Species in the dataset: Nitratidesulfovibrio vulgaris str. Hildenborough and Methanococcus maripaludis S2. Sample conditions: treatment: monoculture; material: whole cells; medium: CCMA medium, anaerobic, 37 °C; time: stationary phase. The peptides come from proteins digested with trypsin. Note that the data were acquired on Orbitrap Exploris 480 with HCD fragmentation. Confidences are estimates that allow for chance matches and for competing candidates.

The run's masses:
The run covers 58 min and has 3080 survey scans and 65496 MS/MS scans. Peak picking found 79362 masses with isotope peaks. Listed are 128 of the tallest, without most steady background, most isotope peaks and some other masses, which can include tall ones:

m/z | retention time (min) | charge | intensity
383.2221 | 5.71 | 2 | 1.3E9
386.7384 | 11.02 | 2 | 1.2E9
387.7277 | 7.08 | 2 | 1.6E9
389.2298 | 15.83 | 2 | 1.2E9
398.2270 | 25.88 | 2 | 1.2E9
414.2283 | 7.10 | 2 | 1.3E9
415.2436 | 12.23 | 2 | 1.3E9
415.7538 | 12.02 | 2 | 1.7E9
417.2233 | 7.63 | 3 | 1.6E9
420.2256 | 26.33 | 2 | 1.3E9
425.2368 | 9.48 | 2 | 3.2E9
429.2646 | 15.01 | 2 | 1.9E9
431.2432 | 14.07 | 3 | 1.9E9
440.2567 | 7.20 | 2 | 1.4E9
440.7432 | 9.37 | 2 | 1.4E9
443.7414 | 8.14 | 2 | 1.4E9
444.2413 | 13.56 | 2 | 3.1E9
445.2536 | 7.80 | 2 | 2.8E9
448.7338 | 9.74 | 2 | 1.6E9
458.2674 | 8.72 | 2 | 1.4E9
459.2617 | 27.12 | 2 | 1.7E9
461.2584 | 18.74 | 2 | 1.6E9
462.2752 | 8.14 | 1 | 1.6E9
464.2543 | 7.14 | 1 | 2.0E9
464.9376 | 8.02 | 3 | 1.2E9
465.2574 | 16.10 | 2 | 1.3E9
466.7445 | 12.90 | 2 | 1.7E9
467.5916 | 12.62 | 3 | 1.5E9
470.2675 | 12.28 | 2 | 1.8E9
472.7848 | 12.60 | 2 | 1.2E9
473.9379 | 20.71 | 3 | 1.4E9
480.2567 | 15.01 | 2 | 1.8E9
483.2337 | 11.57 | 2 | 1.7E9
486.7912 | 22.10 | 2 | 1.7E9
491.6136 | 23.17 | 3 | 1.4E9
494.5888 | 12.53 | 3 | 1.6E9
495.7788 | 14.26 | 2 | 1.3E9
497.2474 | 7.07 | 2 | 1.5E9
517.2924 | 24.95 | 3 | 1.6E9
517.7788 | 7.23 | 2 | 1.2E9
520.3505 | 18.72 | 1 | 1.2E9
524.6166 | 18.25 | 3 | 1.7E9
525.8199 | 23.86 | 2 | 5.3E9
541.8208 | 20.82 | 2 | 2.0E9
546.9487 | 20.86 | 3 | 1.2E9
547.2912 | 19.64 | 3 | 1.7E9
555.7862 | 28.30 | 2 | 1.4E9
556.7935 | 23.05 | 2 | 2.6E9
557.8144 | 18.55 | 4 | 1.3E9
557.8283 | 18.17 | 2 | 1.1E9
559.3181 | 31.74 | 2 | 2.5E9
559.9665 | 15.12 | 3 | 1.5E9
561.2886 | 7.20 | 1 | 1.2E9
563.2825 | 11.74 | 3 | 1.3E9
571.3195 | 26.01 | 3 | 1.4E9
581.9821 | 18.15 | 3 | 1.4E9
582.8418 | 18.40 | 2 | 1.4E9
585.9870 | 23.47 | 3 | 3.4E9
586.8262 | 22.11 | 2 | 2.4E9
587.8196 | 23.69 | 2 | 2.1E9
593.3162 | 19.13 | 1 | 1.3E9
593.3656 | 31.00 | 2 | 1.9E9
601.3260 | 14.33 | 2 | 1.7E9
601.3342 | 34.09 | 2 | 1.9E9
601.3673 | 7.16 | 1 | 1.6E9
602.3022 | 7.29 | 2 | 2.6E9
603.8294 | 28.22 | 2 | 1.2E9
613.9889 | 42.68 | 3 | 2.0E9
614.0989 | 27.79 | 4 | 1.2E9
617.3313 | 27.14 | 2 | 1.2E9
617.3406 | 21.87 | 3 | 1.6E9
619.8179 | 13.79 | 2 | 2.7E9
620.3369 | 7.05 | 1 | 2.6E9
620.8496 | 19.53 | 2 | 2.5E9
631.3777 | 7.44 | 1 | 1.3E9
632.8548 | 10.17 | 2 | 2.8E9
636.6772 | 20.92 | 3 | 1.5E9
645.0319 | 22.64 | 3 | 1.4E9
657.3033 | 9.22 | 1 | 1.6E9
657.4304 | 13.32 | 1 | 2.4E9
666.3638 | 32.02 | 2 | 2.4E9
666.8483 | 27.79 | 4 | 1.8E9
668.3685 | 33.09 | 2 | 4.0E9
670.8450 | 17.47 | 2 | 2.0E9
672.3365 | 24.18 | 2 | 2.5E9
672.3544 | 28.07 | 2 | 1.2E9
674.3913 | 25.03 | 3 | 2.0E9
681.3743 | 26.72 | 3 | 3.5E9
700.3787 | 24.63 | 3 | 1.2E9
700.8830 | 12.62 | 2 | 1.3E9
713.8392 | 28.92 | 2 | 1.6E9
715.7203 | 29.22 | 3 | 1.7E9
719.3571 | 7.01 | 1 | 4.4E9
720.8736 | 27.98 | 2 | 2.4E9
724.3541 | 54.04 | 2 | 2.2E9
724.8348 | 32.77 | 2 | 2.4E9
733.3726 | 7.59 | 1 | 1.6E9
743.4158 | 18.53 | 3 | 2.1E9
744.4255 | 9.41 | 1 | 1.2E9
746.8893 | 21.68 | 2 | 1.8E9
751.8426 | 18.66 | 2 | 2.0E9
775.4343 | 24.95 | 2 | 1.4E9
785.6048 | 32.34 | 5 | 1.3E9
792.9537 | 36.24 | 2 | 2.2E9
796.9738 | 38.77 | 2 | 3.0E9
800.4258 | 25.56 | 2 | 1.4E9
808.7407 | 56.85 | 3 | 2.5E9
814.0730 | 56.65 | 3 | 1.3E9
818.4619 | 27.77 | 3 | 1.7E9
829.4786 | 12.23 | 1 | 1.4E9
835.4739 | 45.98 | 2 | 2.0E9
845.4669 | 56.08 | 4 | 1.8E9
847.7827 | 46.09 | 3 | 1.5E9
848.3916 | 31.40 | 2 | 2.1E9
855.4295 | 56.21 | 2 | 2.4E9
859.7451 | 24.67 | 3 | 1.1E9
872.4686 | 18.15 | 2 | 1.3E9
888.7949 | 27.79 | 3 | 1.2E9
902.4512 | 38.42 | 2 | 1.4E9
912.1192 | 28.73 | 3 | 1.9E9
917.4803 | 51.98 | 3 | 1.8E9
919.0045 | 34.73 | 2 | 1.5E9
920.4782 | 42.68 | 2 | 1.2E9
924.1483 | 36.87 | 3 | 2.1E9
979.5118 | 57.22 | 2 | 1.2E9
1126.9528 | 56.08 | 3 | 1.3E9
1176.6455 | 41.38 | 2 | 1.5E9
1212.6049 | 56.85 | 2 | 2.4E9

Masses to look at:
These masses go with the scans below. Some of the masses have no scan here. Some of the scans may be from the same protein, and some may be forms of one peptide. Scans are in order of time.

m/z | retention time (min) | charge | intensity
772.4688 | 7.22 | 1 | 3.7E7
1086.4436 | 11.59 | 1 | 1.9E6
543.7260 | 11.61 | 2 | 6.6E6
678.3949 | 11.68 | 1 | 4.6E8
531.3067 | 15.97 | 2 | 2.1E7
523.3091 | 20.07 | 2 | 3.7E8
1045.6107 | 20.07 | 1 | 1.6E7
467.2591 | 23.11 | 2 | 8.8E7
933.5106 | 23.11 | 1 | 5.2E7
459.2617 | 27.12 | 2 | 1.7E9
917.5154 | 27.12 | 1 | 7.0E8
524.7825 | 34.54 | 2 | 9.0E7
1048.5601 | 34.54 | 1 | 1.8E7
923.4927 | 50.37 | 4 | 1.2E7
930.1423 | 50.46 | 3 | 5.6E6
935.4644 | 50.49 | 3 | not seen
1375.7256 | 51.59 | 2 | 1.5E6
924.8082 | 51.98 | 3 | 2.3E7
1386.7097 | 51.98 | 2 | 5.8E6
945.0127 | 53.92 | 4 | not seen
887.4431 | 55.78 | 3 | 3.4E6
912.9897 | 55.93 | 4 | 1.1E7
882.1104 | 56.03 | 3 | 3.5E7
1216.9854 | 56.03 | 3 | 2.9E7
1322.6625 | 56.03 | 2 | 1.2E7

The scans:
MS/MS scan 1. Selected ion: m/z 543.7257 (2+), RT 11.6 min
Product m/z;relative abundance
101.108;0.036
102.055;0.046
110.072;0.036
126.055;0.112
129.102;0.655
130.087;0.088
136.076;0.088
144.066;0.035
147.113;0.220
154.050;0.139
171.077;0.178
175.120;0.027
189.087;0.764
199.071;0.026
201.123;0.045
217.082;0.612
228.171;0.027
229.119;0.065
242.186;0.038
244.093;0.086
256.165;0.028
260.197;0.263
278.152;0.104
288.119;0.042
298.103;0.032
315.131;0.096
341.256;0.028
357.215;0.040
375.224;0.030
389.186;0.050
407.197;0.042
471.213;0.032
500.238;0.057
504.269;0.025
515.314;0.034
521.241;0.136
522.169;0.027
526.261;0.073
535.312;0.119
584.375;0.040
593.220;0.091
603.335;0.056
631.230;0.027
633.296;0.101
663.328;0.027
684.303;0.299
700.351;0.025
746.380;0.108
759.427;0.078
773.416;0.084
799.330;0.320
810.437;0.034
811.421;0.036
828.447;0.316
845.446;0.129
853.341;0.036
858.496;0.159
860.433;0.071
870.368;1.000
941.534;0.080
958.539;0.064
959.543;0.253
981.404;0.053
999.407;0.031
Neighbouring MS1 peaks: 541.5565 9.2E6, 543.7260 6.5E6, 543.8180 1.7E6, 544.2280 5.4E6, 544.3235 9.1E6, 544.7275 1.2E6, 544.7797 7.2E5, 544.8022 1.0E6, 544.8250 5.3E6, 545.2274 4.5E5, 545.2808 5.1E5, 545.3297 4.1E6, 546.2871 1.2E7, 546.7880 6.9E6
Ranked matches: {"SEADYNEMK": 0.99}
Protein: Elongation factor 1-alpha (tuf, Q6LXI1)
What each peak is: 101.11 is immonium K, 102.06 is immonium E, 129.10 is y1-H2O, 130.09 is y1-NH3, 136.08 is immonium Y, 147.11 is y1, 189.09 is a2, 199.07 is b2-H2O, 217.08 is b2, 244.09 is NE internal, 278.15 is y2, 288.12 is b3, 389.19 is y3-H2O, 407.20 is y3, 521.24 is y4, 684.30 is y5, 799.33 is y6, 853.34 is y7-NH3, 870.37 is y7, 981.40 is y8-H2O, 999.41 is y8

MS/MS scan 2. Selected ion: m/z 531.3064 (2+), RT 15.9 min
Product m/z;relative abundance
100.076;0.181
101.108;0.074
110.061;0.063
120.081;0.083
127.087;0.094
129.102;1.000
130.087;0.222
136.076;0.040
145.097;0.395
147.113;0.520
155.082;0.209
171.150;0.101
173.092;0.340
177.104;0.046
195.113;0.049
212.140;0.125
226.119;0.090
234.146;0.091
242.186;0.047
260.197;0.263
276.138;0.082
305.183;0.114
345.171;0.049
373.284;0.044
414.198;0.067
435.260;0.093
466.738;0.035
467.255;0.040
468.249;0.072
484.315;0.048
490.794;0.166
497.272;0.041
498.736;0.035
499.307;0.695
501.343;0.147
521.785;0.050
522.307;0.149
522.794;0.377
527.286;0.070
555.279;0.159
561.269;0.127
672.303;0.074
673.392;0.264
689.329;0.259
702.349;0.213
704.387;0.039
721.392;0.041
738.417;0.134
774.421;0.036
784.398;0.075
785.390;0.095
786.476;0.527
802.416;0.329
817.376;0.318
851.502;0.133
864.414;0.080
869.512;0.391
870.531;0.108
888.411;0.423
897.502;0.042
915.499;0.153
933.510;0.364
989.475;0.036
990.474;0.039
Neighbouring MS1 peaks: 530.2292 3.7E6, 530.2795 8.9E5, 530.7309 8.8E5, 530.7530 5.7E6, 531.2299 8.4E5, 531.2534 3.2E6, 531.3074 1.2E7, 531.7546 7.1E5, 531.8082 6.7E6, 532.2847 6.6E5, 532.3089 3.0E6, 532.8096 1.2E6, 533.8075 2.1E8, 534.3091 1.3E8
Ranked matches: {"KM(ox)LGDQLLK": 0.99}
Protein: Elongation factor 1-alpha (tuf, Q6LXI1)
What each peak is: 101.11 is a1, 129.10 is y1-H2O, 130.09 is y1-NH3, 147.11 is y1, 212.14 is b2-CH4SO, 242.19 is y2-H2O, 260.20 is y2, 276.14 is b2, 345.17 is b6++, 373.28 is y3, 414.20 is LGDQ internal, 435.26 is y8-CH4SO++, 467.26 is y8++, 484.32 is y4-NH3, 497.27 is b5-CH4SO, 499.31 is p-CH4SO++, 501.34 is y4, 522.31 is p-H2O++, 522.79 is p-NH3++, 561.27 is b5, 672.30 is b6-NH3, 673.39 is y6, 689.33 is b6, 738.42 is b7-CH4SO, 774.42 is a7, 784.40 is b7-H2O, 785.39 is b7-NH3, 786.48 is y7, 802.42 is b7, 851.50 is b8-CH4SO, 869.51 is y8-CH4SO, 897.50 is b8-H2O, 915.50 is b8, 933.51 is y8

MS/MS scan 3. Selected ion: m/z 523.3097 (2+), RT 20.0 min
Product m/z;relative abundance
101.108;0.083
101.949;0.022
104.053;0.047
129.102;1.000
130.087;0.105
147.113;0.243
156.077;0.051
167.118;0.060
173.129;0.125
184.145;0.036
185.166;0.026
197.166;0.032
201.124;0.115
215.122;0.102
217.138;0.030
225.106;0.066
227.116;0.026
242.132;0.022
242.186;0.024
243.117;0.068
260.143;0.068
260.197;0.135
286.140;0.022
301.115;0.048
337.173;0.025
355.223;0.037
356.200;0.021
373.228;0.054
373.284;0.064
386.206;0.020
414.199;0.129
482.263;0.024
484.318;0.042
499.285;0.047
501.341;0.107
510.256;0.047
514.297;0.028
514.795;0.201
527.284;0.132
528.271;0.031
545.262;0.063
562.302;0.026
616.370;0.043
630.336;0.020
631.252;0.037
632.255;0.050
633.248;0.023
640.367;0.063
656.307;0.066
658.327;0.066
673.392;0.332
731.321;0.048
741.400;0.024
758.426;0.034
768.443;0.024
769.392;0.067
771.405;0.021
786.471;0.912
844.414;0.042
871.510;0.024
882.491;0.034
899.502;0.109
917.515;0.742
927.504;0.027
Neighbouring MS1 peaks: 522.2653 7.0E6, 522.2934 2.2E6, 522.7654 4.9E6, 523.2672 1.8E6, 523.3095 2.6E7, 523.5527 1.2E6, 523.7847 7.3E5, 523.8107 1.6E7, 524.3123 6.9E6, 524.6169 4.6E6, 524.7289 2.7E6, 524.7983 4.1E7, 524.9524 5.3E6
Relative to scan 2, the neutral mass is about 15.99 Da lighter. Shared peaks include scan 2's y1, y2, y3, y4, y6 and y7. Moved by the same mass, divided by the ion's charge: that scan's b2 to 260.14, b6++ to 337.17, b8 to 899.50, y8 to 917.52.
Ranked matches: {"KMLGDQLLK": 0.99}
Protein: Elongation factor 1-alpha (tuf, Q6LXI1)
What each peak is: 101.11 is a1, 104.05 is immonium M, 129.10 is y1-H2O, 130.09 is y1-NH3, 147.11 is y1, 242.13 is b2-H2O, 242.19 is y2-H2O, 243.12 is b2-NH3, 260.14 is b2, 260.20 is y2, 286.14 is LGD internal, 301.12 is GDQ internal, 337.17 is b6++, 355.22 is b3-H2O, 356.20 is b3-NH3, 373.23 is b3, 373.28 is y3, 414.20 is LGDQ internal, 484.32 is y4-NH3, 501.34 is y4, 514.30 is p-H2O++, 514.80 is p-NH3++, 616.37 is y5, 656.31 is b6-NH3, 673.39 is y6, 769.39 is b7-NH3, 786.47 is y7, 871.51 is a8, 882.49 is b8-NH3, 899.50 is b8, 917.52 is y8

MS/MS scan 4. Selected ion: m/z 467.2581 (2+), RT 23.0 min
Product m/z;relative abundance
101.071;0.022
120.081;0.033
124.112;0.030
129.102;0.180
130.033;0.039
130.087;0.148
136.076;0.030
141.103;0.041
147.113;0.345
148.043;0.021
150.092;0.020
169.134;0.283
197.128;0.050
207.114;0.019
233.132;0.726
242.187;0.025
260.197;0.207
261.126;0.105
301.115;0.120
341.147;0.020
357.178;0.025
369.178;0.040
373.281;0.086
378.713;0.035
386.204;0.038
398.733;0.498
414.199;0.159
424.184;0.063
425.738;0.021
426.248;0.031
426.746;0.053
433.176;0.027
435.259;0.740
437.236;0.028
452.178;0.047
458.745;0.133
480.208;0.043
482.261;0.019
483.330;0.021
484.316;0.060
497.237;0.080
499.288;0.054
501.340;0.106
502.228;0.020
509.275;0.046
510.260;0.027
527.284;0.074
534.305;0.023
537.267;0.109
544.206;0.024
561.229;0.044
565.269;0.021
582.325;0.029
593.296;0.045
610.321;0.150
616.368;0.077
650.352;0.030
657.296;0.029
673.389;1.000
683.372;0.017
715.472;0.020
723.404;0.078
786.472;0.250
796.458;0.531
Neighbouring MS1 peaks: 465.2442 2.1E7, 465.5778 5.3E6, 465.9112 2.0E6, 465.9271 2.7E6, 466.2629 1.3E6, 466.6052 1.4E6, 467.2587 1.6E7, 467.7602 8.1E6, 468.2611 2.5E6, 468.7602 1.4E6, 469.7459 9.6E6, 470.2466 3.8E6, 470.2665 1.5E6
Relative to scan 2, the neutral mass is about 128.10 Da lighter. Recurring here: that scan's y1, y2, y3, y4, y6 and y7. Shifted by that mass: that scan's b5 to 433.18 (b4 here), b6 to 561.23 (b5 here).
Ranked matches: {"M(ox)LGDQLLK": 0.99}
Protein: Elongation factor 1-alpha (tuf, Q6LXI1)
What each peak is: 101.07 is immonium Q, 129.10 is y1-H2O, 130.09 is y1-NH3, 147.11 is y1, 197.13 is b2-CH4SO, 233.13 is a2, 242.19 is y2-H2O, 260.20 is y2, 261.13 is b2, 301.12 is GDQ internal, 357.18 is DQL internal, 369.18 is b4-CH4SO, 373.28 is y3, 414.20 is LGDQ internal, 433.18 is b4, 435.26 is p-CH4SO++, 458.75 is p-NH3++, 483.33 is y4-H2O, 484.32 is y4-NH3, 497.24 is b5-CH4SO, 501.34 is y4, 544.21 is b5-NH3, 561.23 is b5, 610.32 is b6-CH4SO, 616.37 is y5, 657.30 is b6-NH3, 673.39 is y6, 723.40 is b7-CH4SO, 786.47 is y7

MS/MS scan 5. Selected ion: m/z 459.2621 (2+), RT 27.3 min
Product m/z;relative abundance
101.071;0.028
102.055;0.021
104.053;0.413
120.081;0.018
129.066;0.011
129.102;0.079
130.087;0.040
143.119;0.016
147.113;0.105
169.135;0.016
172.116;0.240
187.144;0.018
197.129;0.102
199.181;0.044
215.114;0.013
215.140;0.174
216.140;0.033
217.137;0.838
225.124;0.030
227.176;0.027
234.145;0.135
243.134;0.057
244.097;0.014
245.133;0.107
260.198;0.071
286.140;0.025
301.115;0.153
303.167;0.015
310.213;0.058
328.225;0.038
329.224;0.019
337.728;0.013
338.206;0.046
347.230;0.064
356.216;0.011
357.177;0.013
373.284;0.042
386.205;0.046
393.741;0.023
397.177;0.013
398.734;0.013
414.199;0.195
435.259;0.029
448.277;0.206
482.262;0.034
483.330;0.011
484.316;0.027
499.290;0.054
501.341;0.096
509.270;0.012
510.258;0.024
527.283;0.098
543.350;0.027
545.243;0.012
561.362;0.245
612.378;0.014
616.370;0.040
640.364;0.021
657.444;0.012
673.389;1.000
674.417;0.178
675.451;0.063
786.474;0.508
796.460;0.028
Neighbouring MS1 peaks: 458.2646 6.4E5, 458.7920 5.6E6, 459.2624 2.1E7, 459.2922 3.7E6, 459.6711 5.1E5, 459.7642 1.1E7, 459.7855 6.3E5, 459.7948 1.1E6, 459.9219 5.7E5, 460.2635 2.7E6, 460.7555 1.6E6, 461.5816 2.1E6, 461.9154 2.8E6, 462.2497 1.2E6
Against scan 4, this peptide measures about 15.99 Da lighter. Recurring here: that scan's y1, y2, y3, y4, y5, y6 and y7. Shifted by that mass: scan 4's b2 to 245.13, b5 to 545.24.
Ranked matches: {"MLGDQLLK": 0.99}
Protein: Elongation factor 1-alpha (tuf, Q6LXI1)
What each peak is: 101.07 is immonium Q, 104.05 is immonium M, 129.10 is y1-H2O, 130.09 is y1-NH3, 147.11 is y1, 199.18 is LL-CO internal, 217.14 is a2, 227.18 is LL internal, 245.13 is b2, 260.20 is y2, 286.14 is LGD internal, 301.12 is GDQ internal, 357.18 is DQL internal, 373.28 is y3, 393.74 is y7++, 414.20 is LGDQ internal, 483.33 is y4-H2O, 484.32 is y4-NH3, 501.34 is y4, 545.24 is b5, 616.37 is y5, 673.39 is y6, 786.47 is y7

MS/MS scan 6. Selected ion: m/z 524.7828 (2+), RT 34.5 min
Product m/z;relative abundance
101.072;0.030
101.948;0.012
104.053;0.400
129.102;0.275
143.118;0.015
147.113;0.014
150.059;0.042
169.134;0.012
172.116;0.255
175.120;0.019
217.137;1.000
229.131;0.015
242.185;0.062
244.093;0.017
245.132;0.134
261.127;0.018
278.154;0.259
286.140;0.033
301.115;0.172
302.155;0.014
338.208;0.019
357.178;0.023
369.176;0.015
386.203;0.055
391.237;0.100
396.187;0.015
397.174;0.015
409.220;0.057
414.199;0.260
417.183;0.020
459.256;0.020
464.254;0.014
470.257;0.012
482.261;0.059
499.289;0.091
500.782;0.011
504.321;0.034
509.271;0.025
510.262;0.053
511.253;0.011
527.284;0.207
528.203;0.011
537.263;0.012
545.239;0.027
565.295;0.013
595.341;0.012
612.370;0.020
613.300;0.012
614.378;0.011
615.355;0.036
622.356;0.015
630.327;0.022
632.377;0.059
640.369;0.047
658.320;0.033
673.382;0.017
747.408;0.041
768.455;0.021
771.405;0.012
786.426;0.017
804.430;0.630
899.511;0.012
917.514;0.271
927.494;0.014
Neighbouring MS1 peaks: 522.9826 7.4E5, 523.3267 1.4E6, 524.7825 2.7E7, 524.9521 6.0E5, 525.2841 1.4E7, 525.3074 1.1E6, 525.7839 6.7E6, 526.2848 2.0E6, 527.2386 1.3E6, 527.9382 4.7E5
Against scan 5, the neutral mass is about 131.04 Da heavier. Recurring here: scan 5's b2 and b5. Moved by the same mass: scan 5's y1 to 278.15 (y2 here), y2 to 391.24 (y3 here), y3 to 504.32 (y4 here), y4 to 632.38 (y5 here), y5 to 747.41 (y6 here).
Ranked matches: {"MLGDQLLKM": 0.99}
Protein: Elongation factor 1-alpha (tuf, Q6LXI1)
What each peak is: 101.07 is immonium Q, 104.05 is immonium M, 150.06 is y1, 217.14 is a2, 242.19 is LK internal, 244.09 is DQ internal, 245.13 is b2, 261.13 is y2-NH3, 278.15 is y2, 286.14 is LGD internal, 301.12 is GDQ internal, 302.16 is b3, 357.18 is DQL internal, 391.24 is y3, 414.20 is LGDQ internal, 417.18 is b4, 459.26 is y8++, 504.32 is y4, 545.24 is b5, 615.36 is y5-NH3, 630.33 is a6, 632.38 is y5, 658.32 is b6, 747.41 is y6, 771.41 is b7, 786.43 is y7-H2O, 804.43 is y7, 899.51 is b8, 917.51 is y8

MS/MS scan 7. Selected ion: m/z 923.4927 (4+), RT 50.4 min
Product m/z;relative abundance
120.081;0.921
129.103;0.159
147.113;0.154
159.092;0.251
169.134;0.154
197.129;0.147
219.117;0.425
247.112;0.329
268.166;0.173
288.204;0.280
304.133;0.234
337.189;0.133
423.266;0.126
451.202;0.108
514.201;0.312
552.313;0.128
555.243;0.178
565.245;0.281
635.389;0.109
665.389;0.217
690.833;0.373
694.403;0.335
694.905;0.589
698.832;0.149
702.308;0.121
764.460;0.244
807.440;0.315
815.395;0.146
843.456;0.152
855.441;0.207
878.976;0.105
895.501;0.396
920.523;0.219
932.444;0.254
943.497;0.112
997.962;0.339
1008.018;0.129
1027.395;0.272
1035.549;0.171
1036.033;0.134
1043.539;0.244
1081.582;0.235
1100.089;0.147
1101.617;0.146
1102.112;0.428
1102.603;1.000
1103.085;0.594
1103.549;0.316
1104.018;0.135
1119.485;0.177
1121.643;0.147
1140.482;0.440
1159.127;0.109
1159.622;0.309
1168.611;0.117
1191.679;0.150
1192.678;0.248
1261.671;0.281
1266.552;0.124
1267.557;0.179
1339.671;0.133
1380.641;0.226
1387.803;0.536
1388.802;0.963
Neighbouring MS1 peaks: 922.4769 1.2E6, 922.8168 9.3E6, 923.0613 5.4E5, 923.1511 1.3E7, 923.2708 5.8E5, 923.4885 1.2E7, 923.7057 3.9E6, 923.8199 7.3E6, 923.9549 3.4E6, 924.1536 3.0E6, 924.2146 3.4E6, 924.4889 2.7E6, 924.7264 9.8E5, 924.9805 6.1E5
Ranked matches: {"MLGDQLLK(ac)MVGFNPDNIDFIPVASLLGDNVFKK": 0.50, "(ac)-MLGDQLLKMVGFNPDNIDFIPVASLLGDNVFKK": 0.10, "other": 0.40}
Protein: Elongation factor 1-alpha (tuf, Q6LXI1), if the peptide is right
What each peak is for the first candidate: 120.08 is immonium F, 129.10 is y1-H2O, 147.11 is y1, 552.31 is y10-NH3++, 635.39 is y5, 694.40 is y13++, 807.44 is y7, 920.52 is y8, 1191.68 is y11, 1387.80 is y13

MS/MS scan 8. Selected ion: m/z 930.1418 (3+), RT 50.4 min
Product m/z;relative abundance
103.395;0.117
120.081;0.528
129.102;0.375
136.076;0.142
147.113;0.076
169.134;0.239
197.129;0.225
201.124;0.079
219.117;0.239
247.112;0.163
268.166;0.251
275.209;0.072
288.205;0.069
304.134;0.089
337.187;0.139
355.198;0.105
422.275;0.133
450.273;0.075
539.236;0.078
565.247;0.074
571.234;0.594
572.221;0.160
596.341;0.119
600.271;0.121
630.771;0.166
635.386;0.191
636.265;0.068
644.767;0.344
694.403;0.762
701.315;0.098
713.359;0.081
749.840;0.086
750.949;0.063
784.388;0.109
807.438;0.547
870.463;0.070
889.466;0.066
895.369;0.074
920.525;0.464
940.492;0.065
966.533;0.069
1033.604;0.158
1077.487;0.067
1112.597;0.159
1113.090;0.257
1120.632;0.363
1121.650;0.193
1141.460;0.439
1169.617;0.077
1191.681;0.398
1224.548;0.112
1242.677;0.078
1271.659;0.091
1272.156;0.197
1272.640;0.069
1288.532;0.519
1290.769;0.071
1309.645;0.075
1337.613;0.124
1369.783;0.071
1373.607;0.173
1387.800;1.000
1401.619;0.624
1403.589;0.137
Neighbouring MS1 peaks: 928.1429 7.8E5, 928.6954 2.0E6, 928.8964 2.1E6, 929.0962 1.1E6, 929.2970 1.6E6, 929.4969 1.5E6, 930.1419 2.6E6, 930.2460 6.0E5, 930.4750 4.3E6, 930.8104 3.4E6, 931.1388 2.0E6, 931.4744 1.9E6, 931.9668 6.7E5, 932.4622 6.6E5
Ranked matches: {"M(ox)VGFNPDNIDFIPVASLLGDNVFKK with a sodium ion in place of a proton (+21.982 Da); the site is not settled": 0.90}
Protein: Elongation factor 1-alpha (tuf, Q6LXI1)
What each peak is: 120.08 is immonium F, 129.10 is y1-H2O, 147.11 is y1, 169.13 is PV-CO internal, 197.13 is PV internal, 201.12 is SL internal, 219.12 is a2, 247.11 is b2, 268.17 is PVA internal, 275.21 is y2, 304.13 is b3, 355.20 is PVAS internal, 422.28 is y3, 565.25 is b5, 596.34 is y11++, 635.39 is y5, 694.40 is y13++, 750.95 is y14++, 807.44 is y7, 920.53 is y8, 1033.60 is y9, 1112.60 is y20++, 1113.09 is y20++ iso1, 1120.63 is y10, 1141.46 is b10, 1169.62 is y21++, 1191.68 is y11, 1271.66 is y23++, 1272.16 is y23++ iso1, 1288.53 is b11, 1337.61 is b12-CH4SO, 1369.78 is y13-H2O, 1387.80 is y13, 1401.62 is b12

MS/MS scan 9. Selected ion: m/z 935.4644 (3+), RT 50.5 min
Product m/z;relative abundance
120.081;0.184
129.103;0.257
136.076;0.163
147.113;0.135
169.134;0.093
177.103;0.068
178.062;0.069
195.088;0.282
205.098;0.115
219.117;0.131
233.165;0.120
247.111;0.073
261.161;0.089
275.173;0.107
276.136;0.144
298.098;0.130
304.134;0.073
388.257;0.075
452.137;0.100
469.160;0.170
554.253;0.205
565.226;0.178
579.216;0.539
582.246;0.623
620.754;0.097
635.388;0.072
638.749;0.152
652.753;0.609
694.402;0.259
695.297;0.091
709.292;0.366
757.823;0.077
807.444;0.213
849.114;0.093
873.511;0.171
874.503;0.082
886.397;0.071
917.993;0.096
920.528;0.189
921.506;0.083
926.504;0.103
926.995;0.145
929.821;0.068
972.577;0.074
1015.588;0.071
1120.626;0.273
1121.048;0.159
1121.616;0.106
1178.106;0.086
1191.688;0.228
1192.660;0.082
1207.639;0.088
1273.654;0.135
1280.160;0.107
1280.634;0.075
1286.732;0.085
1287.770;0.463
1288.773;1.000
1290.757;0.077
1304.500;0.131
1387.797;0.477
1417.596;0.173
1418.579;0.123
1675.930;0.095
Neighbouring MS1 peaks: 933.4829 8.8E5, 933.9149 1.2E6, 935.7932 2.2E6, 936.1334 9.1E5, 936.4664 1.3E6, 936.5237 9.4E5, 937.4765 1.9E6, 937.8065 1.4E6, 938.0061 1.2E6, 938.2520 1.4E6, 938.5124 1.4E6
Ranked matches: {"M(ox)VGFNPDNIDFIPVASLLGDNVFKK + a calcium ion in place of two protons (+37.947 Da) (site open)": 0.40, "other": 0.60}
Protein: Elongation factor 1-alpha (tuf, Q6LXI1), if the peptide is right
What each peak is: 120.08 is immonium F, 129.10 is y1-H2O, 147.11 is y1, 219.12 is a2, 247.11 is b2, 276.14 is a3, 304.13 is b3, 635.39 is y5, 694.40 is y13++, 807.44 is y7, 920.53 is y8, 1015.59 is y9-H2O, 1120.63 is y10, 1191.69 is y11, 1290.76 is y12, 1304.50 is b11, 1387.80 is y13, 1417.60 is b12

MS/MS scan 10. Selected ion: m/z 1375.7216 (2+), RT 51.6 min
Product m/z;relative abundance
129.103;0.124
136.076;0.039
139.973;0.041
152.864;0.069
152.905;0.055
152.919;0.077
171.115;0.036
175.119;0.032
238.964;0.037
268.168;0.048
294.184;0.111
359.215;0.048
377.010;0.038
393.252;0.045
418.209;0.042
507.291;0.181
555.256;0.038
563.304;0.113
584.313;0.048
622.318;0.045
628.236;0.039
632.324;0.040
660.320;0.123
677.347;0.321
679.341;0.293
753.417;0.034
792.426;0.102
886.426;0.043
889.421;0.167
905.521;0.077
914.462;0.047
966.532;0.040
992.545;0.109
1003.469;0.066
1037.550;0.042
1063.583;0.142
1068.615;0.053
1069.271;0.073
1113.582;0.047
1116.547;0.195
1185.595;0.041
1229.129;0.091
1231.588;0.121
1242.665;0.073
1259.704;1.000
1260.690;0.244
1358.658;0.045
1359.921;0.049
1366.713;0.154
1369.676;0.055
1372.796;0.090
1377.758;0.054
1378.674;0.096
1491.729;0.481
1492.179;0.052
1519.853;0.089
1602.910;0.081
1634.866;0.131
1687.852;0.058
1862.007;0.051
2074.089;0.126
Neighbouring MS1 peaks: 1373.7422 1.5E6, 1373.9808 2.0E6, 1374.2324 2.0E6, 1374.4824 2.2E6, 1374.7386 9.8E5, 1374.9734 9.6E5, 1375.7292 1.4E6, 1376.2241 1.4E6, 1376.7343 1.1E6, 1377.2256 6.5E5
Ranked matches: {"KMVGFNPDNIDFIPVASLLGDNVFK": 0.99}
Protein: Elongation factor 1-alpha (tuf, Q6LXI1)
What each peak is: 129.10 is y1-H2O, 171.12 is VA internal, 268.17 is PVA internal, 294.18 is y2, 359.22 is b3, 393.25 is y3, 418.21 is VGFN internal, 507.29 is y4, 563.30 is b5, 622.32 is y5, 660.32 is b6-NH3, 677.35 is b6, 679.34 is y6, 792.43 is y7, 889.42 is b8, 905.52 is y8, 914.46 is b17-H2O++, 992.55 is y9, 1003.47 is b9, 1037.55 is y19++, 1063.58 is y10, 1113.58 is b21-H2O++, 1116.55 is b10, 1229.13 is b23++, 1231.59 is b11, 1242.67 is y12-NH3, 1259.70 is y12, 1366.71 is p-H2O++, 1372.80 is y13, 1491.73 is b13, 1519.85 is y14, 1634.87 is y15, 1687.85 is b15, 1862.01 is y17, 2074.09 is y19

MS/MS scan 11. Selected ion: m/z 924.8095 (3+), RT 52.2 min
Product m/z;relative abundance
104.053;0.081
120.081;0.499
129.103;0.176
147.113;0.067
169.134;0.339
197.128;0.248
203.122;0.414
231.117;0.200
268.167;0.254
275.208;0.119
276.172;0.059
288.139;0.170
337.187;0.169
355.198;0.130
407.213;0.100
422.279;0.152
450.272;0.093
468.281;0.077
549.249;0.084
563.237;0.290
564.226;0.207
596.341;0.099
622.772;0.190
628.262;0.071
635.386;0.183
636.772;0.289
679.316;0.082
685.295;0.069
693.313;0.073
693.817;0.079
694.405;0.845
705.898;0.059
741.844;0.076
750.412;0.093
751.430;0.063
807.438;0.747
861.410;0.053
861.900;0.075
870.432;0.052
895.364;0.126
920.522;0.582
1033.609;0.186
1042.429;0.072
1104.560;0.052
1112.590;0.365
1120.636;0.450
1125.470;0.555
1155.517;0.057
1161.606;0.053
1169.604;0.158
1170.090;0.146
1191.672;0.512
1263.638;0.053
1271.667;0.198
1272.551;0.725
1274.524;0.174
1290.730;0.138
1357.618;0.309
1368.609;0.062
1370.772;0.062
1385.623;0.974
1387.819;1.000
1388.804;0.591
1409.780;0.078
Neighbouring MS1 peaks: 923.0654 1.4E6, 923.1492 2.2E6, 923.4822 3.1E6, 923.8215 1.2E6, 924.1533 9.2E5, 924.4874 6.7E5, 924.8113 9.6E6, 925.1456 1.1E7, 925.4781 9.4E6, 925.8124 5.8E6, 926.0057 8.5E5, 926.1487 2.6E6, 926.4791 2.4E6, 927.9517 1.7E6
Compared with scan 8, this peptide measures about 16.00 Da lighter. Recurring here: scan 8's y10, y11, y11++, y13, y13++, y20++, y21++ and y23++. Moved by the same mass: scan 8's b2 to 231.12, b3 to 288.14, b5 to 549.25, b10 to 1125.47, b11 to 1272.55.
Ranked matches: {"MVGFNPDNIDFIPVASLLGDNVFKK with a sodium ion in place of a proton (+21.982 Da) (unlocalised)": 0.90}
Protein: Elongation factor 1-alpha (tuf, Q6LXI1)
What each peak is: 104.05 is immonium M, 120.08 is immonium F, 129.10 is y1-H2O, 147.11 is y1, 169.13 is PV-CO internal, 197.13 is PV internal, 203.12 is a2, 231.12 is b2, 268.17 is PVA internal, 275.21 is y2, 276.17 is FK internal, 288.14 is b3, 355.20 is PVAS internal, 422.28 is y3, 468.28 is PVASL internal, 549.25 is b5, 596.34 is y11++, 635.39 is y5, 694.41 is y13++, 750.41 is y6, 807.44 is y7, 920.52 is y8, 1033.61 is y9, 1112.59 is y20++, 1120.64 is y10, 1125.47 is b10, 1169.60 is y21++, 1191.67 is y11, 1271.67 is y23++, 1272.55 is b11, 1290.73 is y12, 1357.62 is a12, 1368.61 is b12-NH3, 1370.77 is y13-NH3, 1385.62 is b12, 1387.82 is y13

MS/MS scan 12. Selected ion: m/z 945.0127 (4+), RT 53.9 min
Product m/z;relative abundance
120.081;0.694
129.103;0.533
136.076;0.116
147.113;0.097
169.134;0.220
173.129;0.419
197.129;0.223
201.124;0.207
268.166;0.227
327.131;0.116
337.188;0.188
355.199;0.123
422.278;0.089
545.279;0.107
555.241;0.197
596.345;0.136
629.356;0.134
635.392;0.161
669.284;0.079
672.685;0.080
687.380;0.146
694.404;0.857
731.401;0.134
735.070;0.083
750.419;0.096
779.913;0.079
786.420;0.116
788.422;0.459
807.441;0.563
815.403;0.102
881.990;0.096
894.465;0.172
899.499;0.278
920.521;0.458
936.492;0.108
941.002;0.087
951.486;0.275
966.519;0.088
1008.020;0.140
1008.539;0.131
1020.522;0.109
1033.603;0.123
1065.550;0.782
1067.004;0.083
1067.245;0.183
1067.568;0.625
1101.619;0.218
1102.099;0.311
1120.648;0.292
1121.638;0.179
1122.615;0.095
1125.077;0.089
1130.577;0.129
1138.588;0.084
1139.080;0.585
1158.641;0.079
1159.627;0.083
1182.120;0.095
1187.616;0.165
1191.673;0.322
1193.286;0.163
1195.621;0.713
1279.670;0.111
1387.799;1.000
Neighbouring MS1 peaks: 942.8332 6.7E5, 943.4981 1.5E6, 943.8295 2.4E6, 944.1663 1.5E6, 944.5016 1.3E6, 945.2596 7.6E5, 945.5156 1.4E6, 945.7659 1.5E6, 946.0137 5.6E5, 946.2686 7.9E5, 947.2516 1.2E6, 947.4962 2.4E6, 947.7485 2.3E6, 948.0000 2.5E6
Relative to scan 11, the neutral mass is about 1004.62 Da heavier. Shared peaks include scan 11's y7, y8, y9, y10, y11, y11++, y13 and y13++.
Ranked matches: {"KMLGDQLLKMVGFNPDNIDFIPVASLLGDNVFKK": 0.99}
Protein: Elongation factor 1-alpha (tuf, Q6LXI1)
What each peak is: 120.08 is immonium F, 129.10 is y1-H2O, 147.11 is y1, 169.13 is PV-CO internal, 173.13 is SL-CO internal, 197.13 is PV internal, 201.12 is SL internal, 268.17 is PVA internal, 327.13 is NPD internal, 355.20 is PVAS internal, 422.28 is y3, 545.28 is b5, 555.24 is PDNID internal, 596.35 is y11++, 629.36 is b11++, 635.39 is y5, 694.40 is y13++, 731.40 is b13++, 750.42 is y6, 779.91 is b14-NH3++, 786.42 is b7, 788.42 is b14++, 807.44 is y7, 881.99 is y16++, 894.47 is b16++, 899.50 is b8, 920.52 is y8, 951.49 is b17++, 1008.02 is b18++, 1033.60 is y9, 1065.55 is b19++, 1120.65 is y10, 1130.58 is b20-NH3++, 1139.08 is b20++, 1158.64 is b10, 1191.67 is y11, 1195.62 is b21++, 1387.80 is y13

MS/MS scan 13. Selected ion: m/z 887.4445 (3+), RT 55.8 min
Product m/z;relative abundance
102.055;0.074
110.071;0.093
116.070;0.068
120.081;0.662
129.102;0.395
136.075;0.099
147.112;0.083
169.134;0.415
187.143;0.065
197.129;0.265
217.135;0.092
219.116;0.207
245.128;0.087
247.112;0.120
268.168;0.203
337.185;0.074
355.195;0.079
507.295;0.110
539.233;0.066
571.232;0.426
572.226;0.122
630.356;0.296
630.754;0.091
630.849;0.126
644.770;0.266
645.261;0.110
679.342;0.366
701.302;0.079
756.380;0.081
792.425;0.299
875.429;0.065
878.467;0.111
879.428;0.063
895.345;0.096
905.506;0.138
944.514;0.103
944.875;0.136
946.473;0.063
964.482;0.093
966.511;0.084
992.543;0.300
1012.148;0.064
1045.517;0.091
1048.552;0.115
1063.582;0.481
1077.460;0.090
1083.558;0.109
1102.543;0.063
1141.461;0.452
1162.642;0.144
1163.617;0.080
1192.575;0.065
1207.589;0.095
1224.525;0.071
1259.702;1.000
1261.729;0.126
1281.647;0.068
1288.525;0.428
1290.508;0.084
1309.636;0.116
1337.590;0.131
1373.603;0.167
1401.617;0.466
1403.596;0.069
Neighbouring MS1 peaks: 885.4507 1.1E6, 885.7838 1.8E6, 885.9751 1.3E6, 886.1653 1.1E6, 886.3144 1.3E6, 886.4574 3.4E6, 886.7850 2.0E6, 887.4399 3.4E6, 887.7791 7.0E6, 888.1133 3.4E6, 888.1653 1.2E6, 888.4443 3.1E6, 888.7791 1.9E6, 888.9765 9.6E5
Compared with scan 8, this peptide measures about 128.09 Da lighter. The peaks in common include that scan's b2, b10, b11, b12 and y1. Shifted by that mass: scan 8's y5 to 507.30 (y4 here), y7 to 679.34 (y6 here), y8 to 792.43 (y7 here), y9 to 905.51 (y8 here), y10 to 992.54 (y9 here).
Ranked matches: {"M(ox)VGFNPDNIDFIPVASLLGDNVFK with a sodium ion in place of a proton (+21.982 Da); the site is not settled": 0.90}
Protein: Elongation factor 1-alpha (tuf, Q6LXI1)
What each peak is: 120.08 is immonium F, 129.10 is y1-H2O, 147.11 is y1, 197.13 is y3++, 219.12 is a2, 247.11 is b2, 268.17 is PVA internal, 355.20 is PVAS internal, 507.30 is y4, 630.36 is y12++, 645.26 is b6-NH3, 679.34 is y6, 792.43 is y7, 895.35 is b8-H2O, 905.51 is y8, 992.54 is y9, 1048.55 is y19++, 1063.58 is y10, 1077.46 is b10-CH4SO, 1141.46 is b10, 1162.64 is y11, 1207.59 is y22++, 1224.53 is b11-CH4SO, 1259.70 is y12, 1288.53 is b11, 1401.62 is b12

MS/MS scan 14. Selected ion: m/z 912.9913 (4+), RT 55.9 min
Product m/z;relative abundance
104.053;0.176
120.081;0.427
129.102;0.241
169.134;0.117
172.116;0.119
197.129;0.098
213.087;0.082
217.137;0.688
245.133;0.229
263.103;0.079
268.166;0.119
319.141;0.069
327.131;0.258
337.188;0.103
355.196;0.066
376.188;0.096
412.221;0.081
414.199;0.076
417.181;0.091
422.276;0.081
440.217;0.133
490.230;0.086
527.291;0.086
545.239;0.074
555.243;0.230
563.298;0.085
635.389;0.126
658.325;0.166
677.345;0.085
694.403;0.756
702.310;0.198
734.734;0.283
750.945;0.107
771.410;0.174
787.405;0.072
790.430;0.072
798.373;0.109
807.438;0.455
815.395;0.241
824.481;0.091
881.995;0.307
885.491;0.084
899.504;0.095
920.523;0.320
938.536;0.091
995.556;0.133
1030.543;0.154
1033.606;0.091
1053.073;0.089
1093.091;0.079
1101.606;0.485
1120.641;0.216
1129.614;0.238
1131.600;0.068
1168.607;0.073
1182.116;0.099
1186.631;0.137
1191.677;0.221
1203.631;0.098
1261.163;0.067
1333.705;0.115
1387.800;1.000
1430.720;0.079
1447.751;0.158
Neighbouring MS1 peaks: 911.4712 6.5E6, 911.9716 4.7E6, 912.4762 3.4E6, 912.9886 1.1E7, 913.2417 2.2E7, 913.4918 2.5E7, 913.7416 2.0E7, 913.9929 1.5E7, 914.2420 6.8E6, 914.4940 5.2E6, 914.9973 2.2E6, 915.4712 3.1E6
Relative to scan 12, the neutral mass is about 128.09 Da lighter. The peaks in common include that scan's y7, y8, y9, y10, y11, y13, y13++ and y16++. Moved by the same mass: scan 12's b7 to 658.33 (b6 here), b8 to 771.41 (b7 here), b10 to 1030.54 (b9 here).
Ranked matches: {"MLGDQLLKMVGFNPDNIDFIPVASLLGDNVFKK": 0.99}
Protein: Elongation factor 1-alpha (tuf, Q6LXI1)
What each peak is: 104.05 is immonium M, 120.08 is immonium F, 129.10 is y1-H2O, 169.13 is PV-CO internal, 197.13 is PV internal, 213.09 is PD internal, 217.14 is a2, 245.13 is b2, 263.10 is DF internal, 268.17 is PVA internal, 319.14 is GFN internal, 327.13 is NPD internal, 355.20 is PVAS internal, 376.19 is IDF internal, 414.20 is LGDQ internal, 417.18 is b4, 422.28 is y3, 440.22 is PDNI internal, 490.23 is NIDF internal, 545.24 is b5, 555.24 is PDNID internal, 635.39 is y5, 658.33 is b6, 694.40 is y13++, 702.31 is PDNIDF internal, 734.73 is y20+++, 750.95 is y14++, 771.41 is b7, 807.44 is y7, 824.48 is y15++, 882.00 is y16++, 899.50 is b8, 920.52 is y8, 938.54 is y17++, 995.56 is y18++, 1030.54 is b9, 1033.61 is y9, 1053.07 is y19++, 1093.09 is y20-NH3++, 1101.61 is y20++, 1120.64 is y10, 1129.61 is b10, 1186.63 is b11, 1191.68 is y11, 1333.71 is b12, 1387.80 is y13, 1430.72 is b13-NH3, 1447.75 is b13

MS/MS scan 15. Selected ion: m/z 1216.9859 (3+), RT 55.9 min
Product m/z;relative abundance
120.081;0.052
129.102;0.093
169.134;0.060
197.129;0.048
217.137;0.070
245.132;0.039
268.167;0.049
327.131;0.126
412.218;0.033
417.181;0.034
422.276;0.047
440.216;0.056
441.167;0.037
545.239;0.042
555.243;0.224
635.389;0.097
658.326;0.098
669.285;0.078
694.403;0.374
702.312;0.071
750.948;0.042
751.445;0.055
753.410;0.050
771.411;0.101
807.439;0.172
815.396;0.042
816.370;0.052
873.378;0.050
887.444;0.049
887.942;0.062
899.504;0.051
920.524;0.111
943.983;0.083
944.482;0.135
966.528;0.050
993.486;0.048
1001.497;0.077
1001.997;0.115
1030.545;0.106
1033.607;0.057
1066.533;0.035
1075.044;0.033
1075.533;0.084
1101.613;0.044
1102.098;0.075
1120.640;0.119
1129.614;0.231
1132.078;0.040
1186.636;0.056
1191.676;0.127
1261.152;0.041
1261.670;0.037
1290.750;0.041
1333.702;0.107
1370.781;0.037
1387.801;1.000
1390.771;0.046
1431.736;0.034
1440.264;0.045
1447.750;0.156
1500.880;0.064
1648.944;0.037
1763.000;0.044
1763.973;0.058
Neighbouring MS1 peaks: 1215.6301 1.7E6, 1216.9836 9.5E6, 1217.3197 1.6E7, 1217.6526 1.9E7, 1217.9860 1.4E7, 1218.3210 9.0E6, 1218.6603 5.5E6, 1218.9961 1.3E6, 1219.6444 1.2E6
The same neutral mass as scan 14, in a different charge state and at about the same time. The peaks in common include scan 14's y7, y8, y9, y10, y11, y13, y13++ and y14++.
Ranked matches: {"MLGDQLLKMVGFNPDNIDFIPVASLLGDNVFKK": 0.99}
Protein: Elongation factor 1-alpha (tuf, Q6LXI1)
What each peak is: 120.08 is immonium F, 129.10 is y1-H2O, 169.13 is PV-CO internal, 197.13 is PV internal, 217.14 is a2, 245.13 is b2, 268.17 is PVA internal, 327.13 is NPD internal, 417.18 is b4, 422.28 is y3, 440.22 is PDNI internal, 545.24 is b5, 555.24 is PDNID internal, 635.39 is y5, 658.33 is b6, 694.40 is y13++, 702.31 is PDNIDF internal, 750.95 is y14++, 751.45 is y14++ iso1, 771.41 is b7, 807.44 is y7, 887.44 is b16++, 887.94 is b16++ iso1, 899.50 is b8, 920.52 is y8, 943.98 is b17++, 944.48 is b17++ iso1, 1001.50 is b18++, 1002.00 is b18++ iso1, 1030.55 is b9, 1033.61 is y9, 1101.61 is a10, 1120.64 is y10, 1129.61 is b10, 1186.64 is b11, 1191.68 is y11, 1290.75 is y12, 1333.70 is b12, 1370.78 is y13-NH3, 1387.80 is y13, 1447.75 is b13, 1500.88 is y14

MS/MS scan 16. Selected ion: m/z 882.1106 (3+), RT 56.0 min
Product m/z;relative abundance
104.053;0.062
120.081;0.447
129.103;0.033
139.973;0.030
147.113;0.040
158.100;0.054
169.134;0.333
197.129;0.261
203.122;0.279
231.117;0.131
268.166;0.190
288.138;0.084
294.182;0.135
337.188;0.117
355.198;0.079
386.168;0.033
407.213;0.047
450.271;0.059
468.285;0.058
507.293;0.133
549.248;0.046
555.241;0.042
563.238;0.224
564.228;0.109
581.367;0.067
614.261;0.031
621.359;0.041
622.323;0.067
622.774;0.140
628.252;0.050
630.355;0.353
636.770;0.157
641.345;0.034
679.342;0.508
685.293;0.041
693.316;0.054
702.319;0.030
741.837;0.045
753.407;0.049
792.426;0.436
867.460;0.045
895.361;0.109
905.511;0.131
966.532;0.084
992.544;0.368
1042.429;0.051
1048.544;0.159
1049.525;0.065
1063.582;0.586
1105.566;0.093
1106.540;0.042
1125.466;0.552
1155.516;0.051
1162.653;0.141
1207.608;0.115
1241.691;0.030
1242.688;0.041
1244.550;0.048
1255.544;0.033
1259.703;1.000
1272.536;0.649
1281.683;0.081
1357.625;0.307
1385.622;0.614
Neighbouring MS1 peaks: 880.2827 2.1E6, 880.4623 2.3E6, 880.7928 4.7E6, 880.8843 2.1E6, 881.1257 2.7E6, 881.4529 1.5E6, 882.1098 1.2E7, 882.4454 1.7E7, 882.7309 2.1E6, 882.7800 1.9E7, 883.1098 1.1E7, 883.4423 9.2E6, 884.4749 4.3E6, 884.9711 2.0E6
Relative to scan 13, this peptide measures about 16.00 Da lighter. Recurring here: that scan's y8, y9, y10, y11, y12, y12++, y19++ and y22++. Moved by the same mass: scan 13's b2 to 231.12, b10 to 1125.47, b11 to 1272.54, b12 to 1385.62.
Ranked matches: {"MVGFNPDNIDFIPVASLLGDNVFK with a sodium ion in place of a proton (+21.982 Da); the site is not settled": 0.90}
Protein: Elongation factor 1-alpha (tuf, Q6LXI1)
What each peak is: 104.05 is immonium M, 120.08 is immonium F, 129.10 is y1-H2O, 147.11 is y1, 197.13 is y3++, 203.12 is a2, 231.12 is b2, 268.17 is PVA internal, 288.14 is b3, 294.18 is y2, 355.20 is PVAS internal, 386.17 is GDNV internal, 468.29 is PVASL internal, 507.29 is y4, 549.25 is b5, 581.37 is PVASLL internal, 622.32 is y5, 630.36 is y12++, 679.34 is y6, 792.43 is y7, 905.51 is y8, 992.54 is y9, 1048.54 is y19++, 1063.58 is y10, 1105.57 is y20++, 1125.47 is b10, 1162.65 is y11, 1207.61 is y22++, 1241.69 is y12-H2O, 1242.69 is y12-H2O iso1, 1244.55 is a11, 1259.70 is y12, 1272.54 is b11, 1357.63 is a12, 1385.62 is b12

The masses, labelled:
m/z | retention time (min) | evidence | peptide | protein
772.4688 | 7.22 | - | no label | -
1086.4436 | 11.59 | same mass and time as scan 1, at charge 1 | SEADYNEMK | tuf
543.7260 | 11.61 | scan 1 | SEADYNEMK | tuf
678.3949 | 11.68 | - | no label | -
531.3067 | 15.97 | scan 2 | KM(ox)LGDQLLK | tuf
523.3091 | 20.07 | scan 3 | KMLGDQLLK | tuf
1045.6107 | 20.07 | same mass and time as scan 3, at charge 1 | KMLGDQLLK | tuf
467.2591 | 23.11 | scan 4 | M(ox)LGDQLLK | tuf
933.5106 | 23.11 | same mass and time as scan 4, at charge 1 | M(ox)LGDQLLK | tuf
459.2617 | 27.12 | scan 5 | MLGDQLLK | tuf
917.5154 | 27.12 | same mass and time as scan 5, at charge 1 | MLGDQLLK | tuf
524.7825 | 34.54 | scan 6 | MLGDQLLKM | tuf
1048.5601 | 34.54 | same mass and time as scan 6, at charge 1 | MLGDQLLKM | tuf
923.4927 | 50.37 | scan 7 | MLGDQLLK(ac)MVGFNPDNIDFIPVASLLGDNVFKK (uncertain) | tuf, if the peptide is right
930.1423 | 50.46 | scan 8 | M(ox)VGFNPDNIDFIPVASLLGDNVFKK, carrying a sodium ion in place of a proton (+21.982 Da) at an undetermined site | tuf
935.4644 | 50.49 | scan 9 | M(ox)VGFNPDNIDFIPVASLLGDNVFKK + a calcium ion in place of two protons (+37.947 Da) (site open) (only a guess) | tuf, if the peptide is right
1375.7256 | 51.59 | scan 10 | KMVGFNPDNIDFIPVASLLGDNVFK | tuf
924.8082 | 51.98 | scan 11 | MVGFNPDNIDFIPVASLLGDNVFKK and a sodium ion in place of a proton (+21.982 Da), position not fixed by the fragments | tuf
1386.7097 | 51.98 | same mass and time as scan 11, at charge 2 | MVGFNPDNIDFIPVASLLGDNVFKK with a sodium ion in place of a proton (+21.982 Da); the site is not settled | tuf
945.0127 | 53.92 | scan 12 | KMLGDQLLKMVGFNPDNIDFIPVASLLGDNVFKK | tuf
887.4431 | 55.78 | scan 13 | M(ox)VGFNPDNIDFIPVASLLGDNVFK with a sodium ion in place of a proton (+21.982 Da) (unlocalised) | tuf
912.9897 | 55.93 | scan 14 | MLGDQLLKMVGFNPDNIDFIPVASLLGDNVFKK | tuf
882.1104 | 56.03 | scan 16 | MVGFNPDNIDFIPVASLLGDNVFK + a sodium ion in place of a proton (+21.982 Da) (site open) | tuf
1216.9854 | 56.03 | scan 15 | MLGDQLLKMVGFNPDNIDFIPVASLLGDNVFKK | tuf
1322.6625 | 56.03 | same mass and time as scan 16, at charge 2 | MVGFNPDNIDFIPVASLLGDNVFK, carrying a sodium ion in place of a proton (+21.982 Da) at an undetermined site | tuf

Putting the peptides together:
- Scans 1, 2, 3, 4, 5, 6, 8, 10, 11, 12, 13, 14, 15 and 16: 9 peptides of Elongation factor 1-alpha (tuf, Q6LXI1). These scans cover residues 157-199 of its 428 residues. Scans 7 and 9 may belong here too.